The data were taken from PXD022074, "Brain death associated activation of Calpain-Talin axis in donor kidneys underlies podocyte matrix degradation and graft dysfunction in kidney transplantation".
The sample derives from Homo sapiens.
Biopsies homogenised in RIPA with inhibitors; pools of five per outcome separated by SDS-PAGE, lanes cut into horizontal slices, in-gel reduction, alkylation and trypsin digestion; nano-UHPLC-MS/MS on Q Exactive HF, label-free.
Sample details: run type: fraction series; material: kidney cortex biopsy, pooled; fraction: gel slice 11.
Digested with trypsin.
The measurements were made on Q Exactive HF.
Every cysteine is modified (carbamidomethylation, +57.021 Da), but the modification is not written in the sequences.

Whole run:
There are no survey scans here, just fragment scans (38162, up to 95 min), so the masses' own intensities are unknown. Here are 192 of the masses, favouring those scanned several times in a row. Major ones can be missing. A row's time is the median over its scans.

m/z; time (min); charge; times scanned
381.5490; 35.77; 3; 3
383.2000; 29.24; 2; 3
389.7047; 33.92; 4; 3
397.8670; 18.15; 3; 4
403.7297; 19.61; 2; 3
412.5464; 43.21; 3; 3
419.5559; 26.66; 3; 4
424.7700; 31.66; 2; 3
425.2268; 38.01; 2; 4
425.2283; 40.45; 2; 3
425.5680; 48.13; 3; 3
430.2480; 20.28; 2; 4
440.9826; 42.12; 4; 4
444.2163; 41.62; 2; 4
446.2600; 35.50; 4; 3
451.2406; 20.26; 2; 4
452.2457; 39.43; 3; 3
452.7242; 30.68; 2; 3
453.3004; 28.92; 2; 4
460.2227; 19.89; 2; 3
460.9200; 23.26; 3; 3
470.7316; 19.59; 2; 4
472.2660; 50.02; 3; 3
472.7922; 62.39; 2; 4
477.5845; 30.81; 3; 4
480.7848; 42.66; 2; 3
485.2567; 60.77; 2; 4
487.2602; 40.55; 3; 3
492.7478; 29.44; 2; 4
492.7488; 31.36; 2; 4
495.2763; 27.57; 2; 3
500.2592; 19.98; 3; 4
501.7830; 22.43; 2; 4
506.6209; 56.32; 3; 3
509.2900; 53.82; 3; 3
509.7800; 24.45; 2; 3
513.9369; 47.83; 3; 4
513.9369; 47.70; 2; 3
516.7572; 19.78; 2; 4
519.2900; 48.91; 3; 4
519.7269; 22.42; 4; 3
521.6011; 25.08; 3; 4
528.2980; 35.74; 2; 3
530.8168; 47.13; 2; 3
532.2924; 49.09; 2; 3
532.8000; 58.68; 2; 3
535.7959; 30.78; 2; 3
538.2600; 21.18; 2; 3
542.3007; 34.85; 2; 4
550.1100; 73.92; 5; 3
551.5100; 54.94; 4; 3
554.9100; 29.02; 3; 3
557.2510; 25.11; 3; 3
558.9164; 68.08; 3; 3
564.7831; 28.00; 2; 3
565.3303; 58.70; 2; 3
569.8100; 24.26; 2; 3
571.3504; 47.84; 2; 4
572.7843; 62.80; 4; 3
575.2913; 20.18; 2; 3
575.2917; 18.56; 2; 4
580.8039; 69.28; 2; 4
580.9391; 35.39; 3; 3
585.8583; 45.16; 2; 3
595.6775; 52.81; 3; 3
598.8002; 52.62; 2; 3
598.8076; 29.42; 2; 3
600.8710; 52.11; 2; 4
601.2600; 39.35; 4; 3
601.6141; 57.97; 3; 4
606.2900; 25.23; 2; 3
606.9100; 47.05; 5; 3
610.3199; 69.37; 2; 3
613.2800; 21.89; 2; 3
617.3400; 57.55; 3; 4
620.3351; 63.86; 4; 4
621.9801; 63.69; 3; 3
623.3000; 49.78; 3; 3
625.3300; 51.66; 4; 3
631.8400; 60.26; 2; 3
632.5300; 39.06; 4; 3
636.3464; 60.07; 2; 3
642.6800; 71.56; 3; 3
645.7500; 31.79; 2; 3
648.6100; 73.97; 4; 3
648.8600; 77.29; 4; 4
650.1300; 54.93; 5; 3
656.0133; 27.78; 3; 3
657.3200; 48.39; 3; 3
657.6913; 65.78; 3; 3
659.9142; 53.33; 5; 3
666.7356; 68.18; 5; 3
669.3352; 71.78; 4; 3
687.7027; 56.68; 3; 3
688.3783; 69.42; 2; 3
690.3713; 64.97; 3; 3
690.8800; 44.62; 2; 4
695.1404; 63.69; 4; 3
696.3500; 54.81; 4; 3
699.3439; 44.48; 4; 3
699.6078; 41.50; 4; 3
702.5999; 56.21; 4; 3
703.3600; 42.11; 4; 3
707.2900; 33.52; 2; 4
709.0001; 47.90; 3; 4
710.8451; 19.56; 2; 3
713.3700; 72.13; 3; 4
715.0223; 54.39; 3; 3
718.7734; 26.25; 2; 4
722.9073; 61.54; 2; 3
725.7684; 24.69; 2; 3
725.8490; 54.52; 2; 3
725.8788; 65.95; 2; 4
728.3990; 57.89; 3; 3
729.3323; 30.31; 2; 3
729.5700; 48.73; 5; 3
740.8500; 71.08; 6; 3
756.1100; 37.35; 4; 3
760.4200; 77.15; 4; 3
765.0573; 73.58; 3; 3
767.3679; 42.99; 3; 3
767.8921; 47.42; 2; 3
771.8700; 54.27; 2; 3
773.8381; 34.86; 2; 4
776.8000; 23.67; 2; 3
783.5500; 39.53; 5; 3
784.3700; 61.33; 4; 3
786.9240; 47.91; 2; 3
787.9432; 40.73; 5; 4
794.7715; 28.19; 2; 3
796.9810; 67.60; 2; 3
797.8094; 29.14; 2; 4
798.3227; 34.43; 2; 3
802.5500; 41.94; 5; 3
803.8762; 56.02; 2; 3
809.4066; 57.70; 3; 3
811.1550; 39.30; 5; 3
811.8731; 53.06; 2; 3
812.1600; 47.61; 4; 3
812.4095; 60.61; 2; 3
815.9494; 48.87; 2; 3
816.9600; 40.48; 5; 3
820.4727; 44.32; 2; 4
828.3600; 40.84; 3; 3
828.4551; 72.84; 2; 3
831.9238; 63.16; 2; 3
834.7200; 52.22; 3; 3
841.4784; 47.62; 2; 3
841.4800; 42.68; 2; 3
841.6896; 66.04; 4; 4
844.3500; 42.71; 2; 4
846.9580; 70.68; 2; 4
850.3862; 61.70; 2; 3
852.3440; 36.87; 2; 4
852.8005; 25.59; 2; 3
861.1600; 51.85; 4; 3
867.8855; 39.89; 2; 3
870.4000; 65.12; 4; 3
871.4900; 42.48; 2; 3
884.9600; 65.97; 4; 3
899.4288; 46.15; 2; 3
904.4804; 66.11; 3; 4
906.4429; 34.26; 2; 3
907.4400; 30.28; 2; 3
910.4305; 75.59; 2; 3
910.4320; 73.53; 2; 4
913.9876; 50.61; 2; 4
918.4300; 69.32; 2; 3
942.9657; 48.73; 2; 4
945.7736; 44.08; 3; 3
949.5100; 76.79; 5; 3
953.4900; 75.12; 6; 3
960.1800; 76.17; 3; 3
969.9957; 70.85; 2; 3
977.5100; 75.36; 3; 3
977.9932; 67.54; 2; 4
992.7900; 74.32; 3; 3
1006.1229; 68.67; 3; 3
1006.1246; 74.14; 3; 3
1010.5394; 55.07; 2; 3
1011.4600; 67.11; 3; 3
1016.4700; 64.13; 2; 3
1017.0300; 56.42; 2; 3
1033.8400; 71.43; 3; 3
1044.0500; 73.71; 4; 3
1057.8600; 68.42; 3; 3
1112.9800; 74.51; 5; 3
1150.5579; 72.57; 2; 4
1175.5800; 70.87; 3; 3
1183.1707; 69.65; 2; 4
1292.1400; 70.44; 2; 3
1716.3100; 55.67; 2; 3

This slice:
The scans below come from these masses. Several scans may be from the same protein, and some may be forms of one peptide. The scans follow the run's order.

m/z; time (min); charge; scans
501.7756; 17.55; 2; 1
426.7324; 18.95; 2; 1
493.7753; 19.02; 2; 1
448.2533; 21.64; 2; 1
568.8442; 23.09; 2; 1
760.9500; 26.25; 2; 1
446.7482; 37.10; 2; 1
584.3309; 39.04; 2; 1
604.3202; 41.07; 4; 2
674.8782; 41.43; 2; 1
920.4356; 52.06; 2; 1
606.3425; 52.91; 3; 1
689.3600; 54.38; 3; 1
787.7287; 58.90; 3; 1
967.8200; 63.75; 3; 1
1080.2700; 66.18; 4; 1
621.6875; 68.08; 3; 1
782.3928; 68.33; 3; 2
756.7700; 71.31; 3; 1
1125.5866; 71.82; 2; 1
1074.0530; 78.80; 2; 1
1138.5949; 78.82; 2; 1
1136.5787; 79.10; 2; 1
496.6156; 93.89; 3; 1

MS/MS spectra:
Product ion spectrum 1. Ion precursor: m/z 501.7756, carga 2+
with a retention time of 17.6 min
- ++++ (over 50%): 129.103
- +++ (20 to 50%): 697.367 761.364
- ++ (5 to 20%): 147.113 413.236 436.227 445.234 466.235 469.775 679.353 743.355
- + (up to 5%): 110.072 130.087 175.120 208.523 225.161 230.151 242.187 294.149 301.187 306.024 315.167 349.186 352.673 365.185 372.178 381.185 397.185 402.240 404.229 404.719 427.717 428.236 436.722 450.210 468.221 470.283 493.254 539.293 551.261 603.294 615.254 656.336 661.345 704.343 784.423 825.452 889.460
Likeliest peptide: IKGTHTAM(+15.99)K [confident, 99%]
Ion assignments: y1 147.113; y2 294.149; y3 365.185; y4 466.235; y5 603.294; y6 704.343; y6(2+) 352.673; y7 761.364; y7(2+) 381.185; y8 889.460; y8(2+) 445.234; b2 242.187; y1-H2O 129.103; y1-NH3 130.087; y2-CH4SO 230.151; y3-CH4SO 301.187; y5-CH4SO 539.293; y7-CH4SO 697.367; y7-H2O 743.355; y7-CH4SO(2+) 349.186; y7-H2O(2+) 372.178; y8-CH4SO(2+) 413.236; y8-H2O(2+) 436.227; y8-NH3(2+) 436.722; b2-NH3 225.161; precursor-CH4SO(2+) 469.775; int. GTHT 397.185; imm(H) 110.072

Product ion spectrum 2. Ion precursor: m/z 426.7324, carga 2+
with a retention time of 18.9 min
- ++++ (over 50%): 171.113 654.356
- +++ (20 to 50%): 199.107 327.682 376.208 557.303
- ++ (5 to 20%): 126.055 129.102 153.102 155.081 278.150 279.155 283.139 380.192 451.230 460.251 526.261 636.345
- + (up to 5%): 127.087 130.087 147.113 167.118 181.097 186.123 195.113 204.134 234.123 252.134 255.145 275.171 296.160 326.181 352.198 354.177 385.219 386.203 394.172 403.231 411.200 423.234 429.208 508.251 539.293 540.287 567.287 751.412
Likeliest peptide: TPPPGQAGK [confident, 99%]
Ion assignments: y1 147.113; y2 204.134; y3 275.171; y4 403.231; y5 460.251; y6 557.303; y6(2+) 279.155; y7 654.356; y7(2+) 327.682; y8 751.412; y8(2+) 376.208; b2 199.107; b3 296.160; y1-H2O 129.102; y1-NH3 130.087; y2-H2O 186.123; y4-H2O 385.219; y4-NH3 386.203; b2-H2O 181.097; b3-H2O 278.150; a2 171.113; int. PG-CO 127.087; int. PG 155.081; int. PP-CO 167.118; int. PP 195.113; int. PPG 252.134; int. PGQ 283.139; int. PGQA 354.177; int. PPGQ 380.192; int. PGQAG 411.200; int. PPGQA 451.230; int. PPGQAG 508.251

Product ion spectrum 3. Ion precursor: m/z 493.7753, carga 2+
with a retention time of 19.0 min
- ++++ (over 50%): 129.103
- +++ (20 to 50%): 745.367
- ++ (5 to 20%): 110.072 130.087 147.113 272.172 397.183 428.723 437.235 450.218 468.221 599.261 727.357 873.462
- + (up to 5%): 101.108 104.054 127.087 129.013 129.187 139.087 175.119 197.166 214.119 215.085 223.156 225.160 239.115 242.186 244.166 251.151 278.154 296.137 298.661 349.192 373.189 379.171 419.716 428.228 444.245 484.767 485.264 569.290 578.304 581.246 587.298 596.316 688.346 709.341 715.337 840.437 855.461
Relative to scan 1, this peptide measures about 16.00 Da lighter. The peaks in common include that scan's b2 and y1. Moved by the same mass: that scan's y2 to 278.154, y3 to 349.192, y5 to 587.298, y6 to 688.346, y7 to 745.367.
Likeliest peptide: IKGTHTAMK [confident, 99%]
Ion assignments: y1 147.113; y2 278.154; y3 349.192; y5 587.298; y6 688.346; y7 745.367; y7(2+) 373.189; y8 873.462; y8(2+) 437.235; b2 242.186; b8 840.437; y1-H2O 129.103; y1-NH3 130.087; y5-H2O 569.290; y7-H2O 727.357; y8-H2O(2+) 428.228; y8-NH3(2+) 428.723; b2-NH3 225.160; precursor-H2O(2+) 484.767; precursor-NH3(2+) 485.264; int. TH 239.115; int. GTH 296.137; int. GTHT 397.183; imm(K) 101.108; imm(M) 104.054; imm(H) 110.072

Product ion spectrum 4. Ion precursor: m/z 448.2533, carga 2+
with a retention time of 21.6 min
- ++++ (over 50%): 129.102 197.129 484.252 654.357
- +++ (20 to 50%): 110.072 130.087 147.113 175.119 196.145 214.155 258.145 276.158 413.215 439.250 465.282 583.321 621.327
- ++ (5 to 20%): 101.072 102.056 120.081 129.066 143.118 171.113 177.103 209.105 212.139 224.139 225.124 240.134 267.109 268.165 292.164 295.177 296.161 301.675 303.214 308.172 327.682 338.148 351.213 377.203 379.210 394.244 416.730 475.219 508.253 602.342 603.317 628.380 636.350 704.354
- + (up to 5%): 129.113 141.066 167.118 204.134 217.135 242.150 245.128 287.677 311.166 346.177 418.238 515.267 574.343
Likeliest peptide: QLAVAHEK [confident, 99%]
Ion assignments: y1 147.113; y2 276.158; y3 413.215; y4 484.252; y5 583.321; y5(2+) 292.164; y6 654.357; y6(2+) 327.682; b2 242.150; y1-H2O 129.102; y1-NH3 130.087; y2-H2O 258.145; y6-H2O 636.350; b2-H2O 224.139; b2-NH3 225.124; b3-H2O 295.177; b3-NH3 296.161; b4-H2O 394.244; b5-H2O 465.282; b6-H2O 602.342; b6-H2O(2+) 301.675; a1 101.072; a2 214.155; precursor-H2O(2+) 439.250; int. AV-CO 143.118; int. AV 171.113; int. AH 209.105; int. HE 267.109; int. VAH 308.172; int. AHE 338.148; int. AVAH 379.210; imm(E) 102.056; imm(H) 110.072

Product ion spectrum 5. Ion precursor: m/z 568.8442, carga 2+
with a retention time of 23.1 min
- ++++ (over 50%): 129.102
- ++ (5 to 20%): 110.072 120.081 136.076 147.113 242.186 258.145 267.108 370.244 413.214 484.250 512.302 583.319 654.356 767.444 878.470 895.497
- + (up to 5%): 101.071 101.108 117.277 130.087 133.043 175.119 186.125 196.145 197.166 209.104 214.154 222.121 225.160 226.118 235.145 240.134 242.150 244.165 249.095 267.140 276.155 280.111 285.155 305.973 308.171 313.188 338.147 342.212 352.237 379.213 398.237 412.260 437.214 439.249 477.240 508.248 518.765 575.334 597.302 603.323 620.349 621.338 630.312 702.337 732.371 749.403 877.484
Relative to scan 4, this peptide measures about 241.18 Da heavier. Recurring here: that scan's y1, y2, y3, y4, y5 and y6.
Likeliest peptide: LKQLAVAHEK [confident, 99%]
Ion assignments: y1 147.113; y2 276.155; y3 413.214; y4 484.250; y5 583.319; y6 654.356; y7 767.444; y8 895.497; y9(2+) 512.302; b2 242.186; b3 370.244; y1-H2O 129.102; y1-NH3 130.087; y2-H2O 258.145; y8-H2O 877.484; y8-NH3 878.470; y8-H2O(2+) 439.249; b2-NH3 225.160; b3-H2O 352.237; int. AH 209.104; int. QL-CO 214.154; int. QL 242.150; int. HE 267.108; int. VAH 308.171; int. QLA 313.188; int. AHE 338.147; int. VAHE 437.214; imm(Q) 101.071; imm(K) 101.108; imm(H) 110.072

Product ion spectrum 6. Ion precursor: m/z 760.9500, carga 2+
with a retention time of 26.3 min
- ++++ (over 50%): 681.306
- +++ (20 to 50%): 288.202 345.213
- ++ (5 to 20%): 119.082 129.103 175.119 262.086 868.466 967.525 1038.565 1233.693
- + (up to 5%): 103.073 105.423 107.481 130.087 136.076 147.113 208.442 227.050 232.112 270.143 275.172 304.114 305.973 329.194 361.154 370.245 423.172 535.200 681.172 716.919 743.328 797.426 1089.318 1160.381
Relative to scan 5, this peptide measures about 384.21 Da heavier. Shared peaks include that scan's b3. Shifted by that mass: that scan's y3 to 797.426 (y6 here), y4 to 868.466 (y7 here), y5 to 967.525 (y8 here), y6 to 1038.565 (y9 here).
Likeliest peptide: LKQLAVAHEKDIR [confident, 98%]
Ion assignments: y1 175.119; y2 288.202; y6 797.426; y7 868.466; y8 967.525; y9 1038.565; b3 370.245; b11 1233.693

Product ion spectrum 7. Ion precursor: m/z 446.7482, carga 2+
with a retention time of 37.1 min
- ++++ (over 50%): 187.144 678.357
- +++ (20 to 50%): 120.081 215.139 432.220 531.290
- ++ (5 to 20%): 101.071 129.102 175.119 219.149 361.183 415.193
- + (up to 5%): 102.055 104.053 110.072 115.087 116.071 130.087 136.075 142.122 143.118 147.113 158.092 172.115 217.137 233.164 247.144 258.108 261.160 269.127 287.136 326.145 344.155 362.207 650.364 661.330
Likeliest peptide: TLFVAGER [confident, 99%]
Ion assignments: y1 175.119; y3 361.183; y4 432.220; y5 531.290; y6 678.357; b2 215.139; b3 362.207; y1-NH3 158.092; y2-NH3 287.136; y3-NH3 344.155; y4-NH3 415.193; y6-NH3 661.330; a2 187.144; int. FV-CO 219.149; int. LF-CO 233.164; int. FV 247.144; int. AGE 258.108; int. LF 261.160; imm(E) 102.055; imm(F) 120.081

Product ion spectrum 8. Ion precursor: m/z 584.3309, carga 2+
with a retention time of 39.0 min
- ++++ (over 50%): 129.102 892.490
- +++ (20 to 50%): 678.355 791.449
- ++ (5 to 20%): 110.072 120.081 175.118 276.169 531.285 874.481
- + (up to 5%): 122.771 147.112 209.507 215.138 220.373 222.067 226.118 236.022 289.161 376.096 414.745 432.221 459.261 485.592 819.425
Relative to scan 7, the neutral mass is about 275.17 Da heavier. Recurring here: scan 7's y1, y4, y5 and y6.
Likeliest peptide: FKTLFVAGER [confident, 99%]
Ion assignments: y1 175.118; y4 432.221; y5 531.285; y6 678.355; y7 791.449; y8 892.490; b2 276.169; y8-H2O 874.481; int. TL 215.138; imm(F) 120.081

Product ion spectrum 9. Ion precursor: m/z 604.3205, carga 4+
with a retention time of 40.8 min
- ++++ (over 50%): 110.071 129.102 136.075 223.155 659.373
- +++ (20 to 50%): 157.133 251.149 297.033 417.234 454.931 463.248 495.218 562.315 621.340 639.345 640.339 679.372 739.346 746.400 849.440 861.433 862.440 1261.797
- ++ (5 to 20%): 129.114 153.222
Likeliest peptide: HIEN(+0.98)GKGDKIAIIYDSPVTNTK [probable, 90%]
Ion assignments: y4 463.248; y5 562.315; y6 659.373; y7 746.400; y8 861.433; b2 251.149; b4 495.218; b12(2+) 639.345; y1-H2O 129.102; a2 223.155; imm(H) 110.071; imm(Y) 136.075

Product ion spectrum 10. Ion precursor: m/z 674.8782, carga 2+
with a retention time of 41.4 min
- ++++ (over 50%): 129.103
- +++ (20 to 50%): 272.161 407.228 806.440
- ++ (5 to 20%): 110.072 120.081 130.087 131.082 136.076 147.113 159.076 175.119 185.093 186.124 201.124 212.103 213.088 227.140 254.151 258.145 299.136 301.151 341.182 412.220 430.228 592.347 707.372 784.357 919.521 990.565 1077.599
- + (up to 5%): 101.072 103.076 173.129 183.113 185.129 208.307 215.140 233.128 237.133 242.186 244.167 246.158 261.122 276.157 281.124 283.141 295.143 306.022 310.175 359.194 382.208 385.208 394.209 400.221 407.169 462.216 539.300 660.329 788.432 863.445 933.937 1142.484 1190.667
Likeliest peptide: SALSAIVN(+0.98)GKPYK [confident, 99%]
Ion assignments: y1 147.113; y2 310.175; y3 407.228; y5 592.347; y6 707.372; y7 806.440; y8 919.521; y9 990.565; y10 1077.599; y10(2+) 539.300; y11 1190.667; b2 159.076; b3 272.161; b4 359.194; b5 430.228; y1-H2O 129.103; y1-NH3 130.087; b3-H2O 254.151; b4-H2O 341.182; b5-H2O 412.220; a2 131.082; a3 244.167; int. LS-CO 173.129; int. LS-H2O 183.113; int. AL 185.129; int. GK 186.124; int. LS 201.124; int. PY-CO 233.128; int. PY 261.122; int. N(+0.98)GK 301.151; int. IVN(+0.98)G 385.208; int. VN(+0.98)GK 400.221; imm(Y) 136.076

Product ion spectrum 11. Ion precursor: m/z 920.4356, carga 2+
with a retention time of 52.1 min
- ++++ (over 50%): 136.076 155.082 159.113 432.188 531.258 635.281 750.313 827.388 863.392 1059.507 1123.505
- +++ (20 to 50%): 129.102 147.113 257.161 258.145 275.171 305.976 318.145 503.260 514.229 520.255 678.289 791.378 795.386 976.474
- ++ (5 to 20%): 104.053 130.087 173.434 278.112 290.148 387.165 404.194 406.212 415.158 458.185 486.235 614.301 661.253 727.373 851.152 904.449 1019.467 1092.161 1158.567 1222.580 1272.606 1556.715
Likeliest peptide: SVPGYNVM(+15.99)ILDDNMQK [confident, 99%]
Ion assignments: y1 147.113; y2 275.171; y3 406.212; y4 520.255; y5 635.281; y6 750.313; y7 863.392; y8 976.474; y9 1123.505; y10 1222.580; y13 1556.715; y14(2+) 827.388; y1-H2O 129.102; y1-NH3 130.087; y2-H2O 257.161; y2-NH3 258.145; y9-CH4SO 1059.507; y14-CH4SO(2+) 795.386; b5-H2O 486.235; a2 159.113; int. PG 155.082; int. YN 278.112; int. PGY 318.145; int. PGYN 432.188; int. LDDN 458.185; int. PGYNV 531.258; int. PGYNVM(+15.99) 678.289; imm(M) 104.053; imm(Y) 136.076

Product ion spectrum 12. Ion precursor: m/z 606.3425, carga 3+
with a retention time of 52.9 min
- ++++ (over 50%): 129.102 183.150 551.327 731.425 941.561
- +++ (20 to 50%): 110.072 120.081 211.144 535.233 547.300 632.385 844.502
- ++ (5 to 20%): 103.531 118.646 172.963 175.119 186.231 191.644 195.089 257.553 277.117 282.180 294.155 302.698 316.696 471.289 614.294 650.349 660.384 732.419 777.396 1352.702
Likeliest peptide: EDPLKGHVPLALCVLR [probable, 90%]
Ion assignments: y1 175.119; y4 547.300; y5 660.384; y6 731.425; y7 844.502; y8 941.561; y8(2+) 471.289; b7 777.396; int. PL-CO 183.150; int. GH 195.089; int. PL 211.144; int. PLA 282.180; int. GHV 294.155; int. PLKGHV 632.385; imm(H) 110.072

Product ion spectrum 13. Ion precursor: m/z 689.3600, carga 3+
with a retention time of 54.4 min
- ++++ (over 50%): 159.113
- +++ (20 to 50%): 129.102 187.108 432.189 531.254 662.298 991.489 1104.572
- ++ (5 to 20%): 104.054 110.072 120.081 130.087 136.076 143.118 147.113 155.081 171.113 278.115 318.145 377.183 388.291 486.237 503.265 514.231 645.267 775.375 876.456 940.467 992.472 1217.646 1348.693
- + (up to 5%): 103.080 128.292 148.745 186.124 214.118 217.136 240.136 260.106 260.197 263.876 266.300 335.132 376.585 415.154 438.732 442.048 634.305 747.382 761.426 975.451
Likeliest peptide: SVPGYNVMILDDNMQKLK via the M+1 peak [possible, 55%] / SVPGYN(+0.98)VMILDDNMQKLK [possible, 40%]
A deamidated peptide is hard to tell from a heavier isotope of the unmodified one.
Ion assignments for the first candidate: y1 147.113; y2 260.197; y3 388.291; y6 761.426; y7 876.456; y7(2+) 438.732; y8 991.489; y9 1104.572; y10 1217.646; y11 1348.693; b2 187.108; y1-H2O 129.102; y1-NH3 130.087; b5-H2O 486.237; a2 159.113; int. PG 155.081; int. NV-CO 186.124; int. NV 214.118; int. MQ 260.106; int. YN 278.115; int. PGY 318.145; int. GYN 335.132; int. YNV 377.183; int. PGYN 432.189; int. PGYNV 531.254; int. PGYNVM 662.298; imm(M) 104.054; imm(Y) 136.076

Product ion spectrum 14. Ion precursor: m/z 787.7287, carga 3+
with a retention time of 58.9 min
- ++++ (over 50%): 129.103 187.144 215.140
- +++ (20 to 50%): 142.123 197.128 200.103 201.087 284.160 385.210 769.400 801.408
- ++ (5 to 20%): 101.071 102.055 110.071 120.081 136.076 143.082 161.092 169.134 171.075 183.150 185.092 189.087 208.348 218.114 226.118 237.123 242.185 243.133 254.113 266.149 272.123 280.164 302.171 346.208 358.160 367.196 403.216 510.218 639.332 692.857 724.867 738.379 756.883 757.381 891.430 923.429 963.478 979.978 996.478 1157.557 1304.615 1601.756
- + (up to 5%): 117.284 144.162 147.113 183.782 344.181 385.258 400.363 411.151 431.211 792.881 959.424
Likeliest peptide: ITSTIEDPSIFGHVEEM(+15.99)LKQA [confident, 99%]
Ion assignments: y2 218.114; y3 346.208; y8 963.478; y10 1157.557; y11 1304.615; y14(2+) 801.408; y16(2+) 923.429; y17(2+) 979.978; b2 215.140; b3 302.171; b4 403.216; y2-H2O 200.103; y2-NH3 201.087; y14-CH4SO(2+) 769.400; y14-NH3(2+) 792.881; b2-H2O 197.128; b3-H2O 284.160; b4-H2O 385.210; a2 187.144; int. TS-CO 161.092; int. TS-H2O 171.075; int. PS 185.092; int. TS 189.087; int. LK 242.185; int. IE 243.133; int. TIE 344.181; int. IED 358.160; int. STIE 431.211; imm(Q) 101.071; imm(E) 102.055; imm(H) 110.071; imm(F) 120.081

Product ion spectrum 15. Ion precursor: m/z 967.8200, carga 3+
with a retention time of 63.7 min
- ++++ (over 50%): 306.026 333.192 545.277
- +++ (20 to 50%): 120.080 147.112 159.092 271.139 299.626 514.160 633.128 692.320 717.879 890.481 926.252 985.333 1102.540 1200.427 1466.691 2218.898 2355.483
Likeliest peptide: AAQIGAHTLSGACLDPGAFKELFPDWK via the M+1 peak [possible, 60%] / other [possible, 40%]
Ion assignments: y1 147.112; y2 333.192; y4 545.277; y12(2+) 717.879; b3 271.139; b15 1466.691; imm(F) 120.080; imm(W) 159.092

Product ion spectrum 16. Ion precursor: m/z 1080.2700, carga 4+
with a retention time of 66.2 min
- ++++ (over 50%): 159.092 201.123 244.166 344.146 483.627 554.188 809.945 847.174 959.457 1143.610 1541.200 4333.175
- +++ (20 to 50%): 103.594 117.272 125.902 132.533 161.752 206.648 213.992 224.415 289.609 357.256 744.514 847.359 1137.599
Likeliest peptide: DLDWDEEMAKAQSHDCVPVLSEHPLYILYTSGTTGLPK via the M+2 peak [possible, 55%] / other [possible, 45%]
Ion assignments: y2 244.166; y3 357.256; y11 1137.599; y21(2+) 1143.610; b3 344.146; a2 201.123; imm(W) 159.092

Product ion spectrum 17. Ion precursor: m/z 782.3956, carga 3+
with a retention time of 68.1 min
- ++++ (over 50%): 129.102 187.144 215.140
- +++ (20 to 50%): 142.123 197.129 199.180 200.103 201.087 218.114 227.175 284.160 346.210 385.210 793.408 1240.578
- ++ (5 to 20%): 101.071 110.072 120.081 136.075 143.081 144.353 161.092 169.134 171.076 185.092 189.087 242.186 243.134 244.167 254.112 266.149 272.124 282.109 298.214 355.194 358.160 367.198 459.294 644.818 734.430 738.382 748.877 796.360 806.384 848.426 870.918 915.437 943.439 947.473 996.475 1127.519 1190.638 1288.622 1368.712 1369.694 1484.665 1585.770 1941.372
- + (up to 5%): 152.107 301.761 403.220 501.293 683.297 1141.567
Relative to scan 14, the neutral mass is about 16.00 Da lighter. Recurring here: that scan's b2, b4, y2 and y3. Moved by the same mass, divided by the ion's charge: that scan's y8 to 947.473, y10 to 1141.567, y11 to 1288.622, y14(2+) to 793.408, y16(2+) to 915.437.
Likeliest peptide: ITSTIEDPSIFGHVEEMLKQA [confident, 99%]
Ion assignments: y2 218.114; y3 346.210; y4 459.294; y7 848.426; y8 947.473; y10 1141.567; y11 1288.622; y11(2+) 644.818; y14(2+) 793.408; y16(2+) 915.437; b2 215.140; b4 403.220; y2-H2O 200.103; y2-NH3 201.087; b2-H2O 197.129; b3-H2O 284.160; b4-H2O 385.210; a2 187.144; int. TS-CO 161.092; int. TS-H2O 171.076; int. PS 185.092; int. TS 189.087; int. LK 242.186; int. IE 243.134; int. IED 358.160; imm(Q) 101.071; imm(H) 110.072; imm(F) 120.081

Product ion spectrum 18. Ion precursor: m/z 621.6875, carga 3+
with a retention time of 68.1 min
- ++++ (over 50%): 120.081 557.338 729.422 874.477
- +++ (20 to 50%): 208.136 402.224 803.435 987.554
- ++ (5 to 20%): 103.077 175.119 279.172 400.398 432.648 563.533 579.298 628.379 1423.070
Likeliest peptide: (+26.02)-VLAEHGVAALFTAPTAIR [unlikely, 35%] / other [likely, 65%]
Ion assignments: y1 175.119; y5 557.338; y5(2+) 279.172; y6 628.379; y7 729.422; b8 803.435; b8(2+) 402.224; b9 874.477; b10 987.554; imm(F) 120.081

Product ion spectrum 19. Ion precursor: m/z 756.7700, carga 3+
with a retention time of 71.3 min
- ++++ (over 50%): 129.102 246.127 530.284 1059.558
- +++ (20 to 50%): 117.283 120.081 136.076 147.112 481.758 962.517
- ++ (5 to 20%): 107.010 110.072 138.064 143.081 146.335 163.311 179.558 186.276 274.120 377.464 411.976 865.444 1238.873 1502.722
Likeliest peptide: CLGNIVVKLPLPPGAFSGLWK via the M+2 peak [probable, 85%] / other [unlikely, 15%]
Ion assignments: y1 147.112; y8 865.444; y9 962.517; y9(2+) 481.758; y10 1059.558; y10(2+) 530.284; b2 274.120; y1-H2O 129.102; a2 246.127; imm(F) 120.081

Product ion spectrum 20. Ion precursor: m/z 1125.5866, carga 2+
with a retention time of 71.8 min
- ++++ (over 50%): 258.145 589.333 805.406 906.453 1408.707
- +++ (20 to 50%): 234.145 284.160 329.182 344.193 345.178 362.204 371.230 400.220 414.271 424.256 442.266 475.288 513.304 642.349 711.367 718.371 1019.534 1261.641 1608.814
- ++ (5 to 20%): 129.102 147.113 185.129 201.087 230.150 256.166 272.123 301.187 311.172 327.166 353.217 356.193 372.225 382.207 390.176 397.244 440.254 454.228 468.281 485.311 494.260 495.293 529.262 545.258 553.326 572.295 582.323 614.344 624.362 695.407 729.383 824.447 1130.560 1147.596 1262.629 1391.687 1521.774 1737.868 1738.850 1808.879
Likeliest peptide: SGILAAESIFNQLTSENLQSK [confident, 99%]
Ion assignments: y1 147.113; y2 234.145; y3 362.204; y4 475.288; y5 589.333; y6 718.371; y7 805.406; y8 906.453; y9 1019.534; y10 1147.596; y11 1261.641; y12 1408.707; y14 1608.814; y15 1737.868; b3 258.145; b4 371.230; b5 442.266; b6 513.304; b7 642.349; b8 729.383; y1-H2O 129.102; y3-H2O 344.193; y3-NH3 345.178; y10-NH3 1130.560; y12-NH3 1391.687; b4-H2O 353.217; b5-H2O 424.256; b6-H2O 495.293; b8-H2O 711.367; b9-H2O 824.447; a3 230.150; a5 414.271; a6 485.311; int. LA 185.129; int. AE 201.087; int. LAA 256.166; int. AAE 272.123; int. LQS-H2O 311.172; int. LQS 329.182; int. NQL 356.193; int. FNQ 390.176

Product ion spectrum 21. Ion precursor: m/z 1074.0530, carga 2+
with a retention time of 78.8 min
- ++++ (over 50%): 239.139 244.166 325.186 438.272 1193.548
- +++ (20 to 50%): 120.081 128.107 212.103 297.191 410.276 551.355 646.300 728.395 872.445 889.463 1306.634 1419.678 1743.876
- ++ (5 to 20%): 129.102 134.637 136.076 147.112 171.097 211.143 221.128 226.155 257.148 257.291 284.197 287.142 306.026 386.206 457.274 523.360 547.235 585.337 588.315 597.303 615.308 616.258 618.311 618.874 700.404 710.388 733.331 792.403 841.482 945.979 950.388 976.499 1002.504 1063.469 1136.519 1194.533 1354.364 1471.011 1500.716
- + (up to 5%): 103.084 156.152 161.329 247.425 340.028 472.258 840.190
Likeliest peptide: (+42.01)-LTFPGGLLIGCSPGFMNVPK [likely, 70%] / other [unlikely, 30%]
Ion assignments: y1 147.112; y2 244.166; y4 457.274; y5 588.315; y7 792.403; y8 889.463; y9 976.499; y10 1136.519; y11 1193.548; y12 1306.634; y17 1743.876; y17(2+) 872.445; y18(2+) 945.979; b2 257.148; b6 615.308; b7 728.395; b8 841.482; y1-H2O 129.102; y2-H2O 226.155; b2-H2O 239.139; b3-H2O 386.206; b6-H2O 597.303; b7-H2O 710.388; a1 128.107; a7 700.404; int. PGG 212.103; int. GLL 284.197; int. PGGL 325.186; int. PGGLL 438.272; int. PGFMN 547.235; int. PGGLLI 551.355; int. PGFMNV 646.300; imm(F) 120.081

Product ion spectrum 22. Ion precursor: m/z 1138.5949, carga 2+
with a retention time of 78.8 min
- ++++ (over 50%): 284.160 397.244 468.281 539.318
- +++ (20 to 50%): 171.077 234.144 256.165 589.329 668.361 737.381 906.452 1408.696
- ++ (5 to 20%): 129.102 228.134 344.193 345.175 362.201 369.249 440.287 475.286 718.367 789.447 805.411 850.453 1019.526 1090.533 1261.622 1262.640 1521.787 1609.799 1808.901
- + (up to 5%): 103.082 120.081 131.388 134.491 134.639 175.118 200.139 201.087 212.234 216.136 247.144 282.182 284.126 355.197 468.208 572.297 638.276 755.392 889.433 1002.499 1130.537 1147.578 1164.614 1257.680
Relative to scan 20, the neutral mass is about 26.02 Da heavier. Shared peaks include scan 20's y4, y5, y6, y7, y8, y9, y11 and y12. Shifted by that mass: that scan's b3 to 284.160, b4 to 397.244, b5 to 468.281, b6 to 539.318, b7 to 668.361.
Likeliest peptide: (+26.02)-SGILAAESIFNQLTSENLQSK [probable, 90%]
Ion assignments: y2 234.144; y3 362.201; y4 475.286; y5 589.329; y6 718.367; y7 805.411; y8 906.452; y9 1019.526; y11 1261.622; y12 1408.696; y13 1521.787; y16 1808.901; b2 171.077; b3 284.160; b4 397.244; b5 468.281; b6 539.318; b7 668.361; b8 755.392; y1-H2O 129.102; y2-H2O 216.136; y3-H2O 344.193; y3-NH3 345.175; y5-NH3 572.297; y8-NH3 889.433; y9-NH3 1002.499; b8-H2O 737.381; a3 256.165; a4 369.249; a5 440.287; int. NL-CO 200.139; int. AE 201.087; int. NL 228.134; imm(F) 120.081

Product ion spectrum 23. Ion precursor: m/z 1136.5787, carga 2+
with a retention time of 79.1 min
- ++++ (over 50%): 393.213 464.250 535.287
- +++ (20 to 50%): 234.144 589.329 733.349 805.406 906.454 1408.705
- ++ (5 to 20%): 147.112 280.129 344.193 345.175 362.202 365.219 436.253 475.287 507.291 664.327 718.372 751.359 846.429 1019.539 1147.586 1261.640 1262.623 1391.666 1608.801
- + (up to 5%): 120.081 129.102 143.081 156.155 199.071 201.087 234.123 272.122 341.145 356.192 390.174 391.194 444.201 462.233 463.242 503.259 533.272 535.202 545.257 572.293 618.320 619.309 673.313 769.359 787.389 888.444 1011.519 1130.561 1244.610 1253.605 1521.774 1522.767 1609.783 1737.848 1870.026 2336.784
Likeliest peptide: not identified

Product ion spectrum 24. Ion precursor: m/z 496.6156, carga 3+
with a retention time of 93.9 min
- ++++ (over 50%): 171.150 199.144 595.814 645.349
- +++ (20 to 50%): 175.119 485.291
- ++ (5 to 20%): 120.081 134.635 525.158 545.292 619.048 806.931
Likeliest peptide: VVVTASFGIEPGRR [probable, 90%]
Ion assignments: y1 175.119; y4 485.291; y10(2+) 545.292; y11(2+) 595.814; y12(2+) 645.349; b2 199.144; a2 171.150; imm(F) 120.081

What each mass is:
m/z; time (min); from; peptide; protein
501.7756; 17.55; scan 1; IKGTHTAM(+15.99)K; ETFDH
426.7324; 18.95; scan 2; TPPPGQAGK; ACSS3
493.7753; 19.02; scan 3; IKGTHTAMK; ETFDH
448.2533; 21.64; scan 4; QLAVAHEK; ETFDH
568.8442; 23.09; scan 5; LKQLAVAHEK; ETFDH
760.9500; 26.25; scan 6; LKQLAVAHEKDIR; ETFDH
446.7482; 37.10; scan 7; TLFVAGER; ACSS3
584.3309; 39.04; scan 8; FKTLFVAGER; ACSS3
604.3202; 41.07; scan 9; HIEN(+0.98)GKGDKIAIIYDSPVTNTK; ACSS3
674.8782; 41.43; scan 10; SALSAIVN(+0.98)GKPYK; ACSS3
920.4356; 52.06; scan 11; SVPGYNVM(+15.99)ILDDNMQK; ACSS3
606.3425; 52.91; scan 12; EDPLKGHVPLALCVLR; ACSS3
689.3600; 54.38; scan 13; SVPGYNVMILDDNMQKLK via the M+1 peak (uncertain); ACSS3
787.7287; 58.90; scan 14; ITSTIEDPSIFGHVEEM(+15.99)LKQA; ACSS3
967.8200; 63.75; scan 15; AAQIGAHTLSGACLDPGAFKELFPDWK via the M+1 peak (uncertain); ETFDH, if the peptide is right
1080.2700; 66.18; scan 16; DLDWDEEMAKAQSHDCVPVLSEHPLYILYTSGTTGLPK via the M+2 peak (uncertain); ACSS3, if the peptide is right
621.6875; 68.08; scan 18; (+26.02)-VLAEHGVAALFTAPTAIR (only a guess); ACSS3, if the peptide is right
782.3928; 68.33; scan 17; ITSTIEDPSIFGHVEEMLKQA; ACSS3
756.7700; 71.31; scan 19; CLGNIVVKLPLPPGAFSGLWK via the M+2 peak; ACSS3
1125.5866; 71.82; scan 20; SGILAAESIFNQLTSENLQSK; ETFDH
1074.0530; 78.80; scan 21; (+42.01)-LTFPGGLLIGCSPGFMNVPK (uncertain); ETFDH, if the peptide is right
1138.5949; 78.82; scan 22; (+26.02)-SGILAAESIFNQLTSENLQSK; ETFDH
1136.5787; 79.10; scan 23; unlabelled; -
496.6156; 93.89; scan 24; VVVTASFGIEPGRR; ACSS3

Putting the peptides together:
- Scans 1, 3, 4, 5, 6, 20 and 22: 5 peptides of Electron transfer flavoprotein-ubiquinone oxidoreductase, mitochondrial (ETFDH, Q16134). These scans cover residues 87-99 and 397-426 of its 617 residues. Scans 15 and 21 may belong here too.
- Scans 2, 7, 8, 9, 10, 11, 12, 13, 14, 17, 19 and 24: 11 peptides of Acyl-CoA synthetase short-chain family member 3, mitochondrial (ACSS3, Q9H6R3). These scans cover residues 120-141, 218-231, 418-427, 469-495, 498-518, 590-605 and 653-686 of its 686 residues. Scans 16 and 18 may belong here too.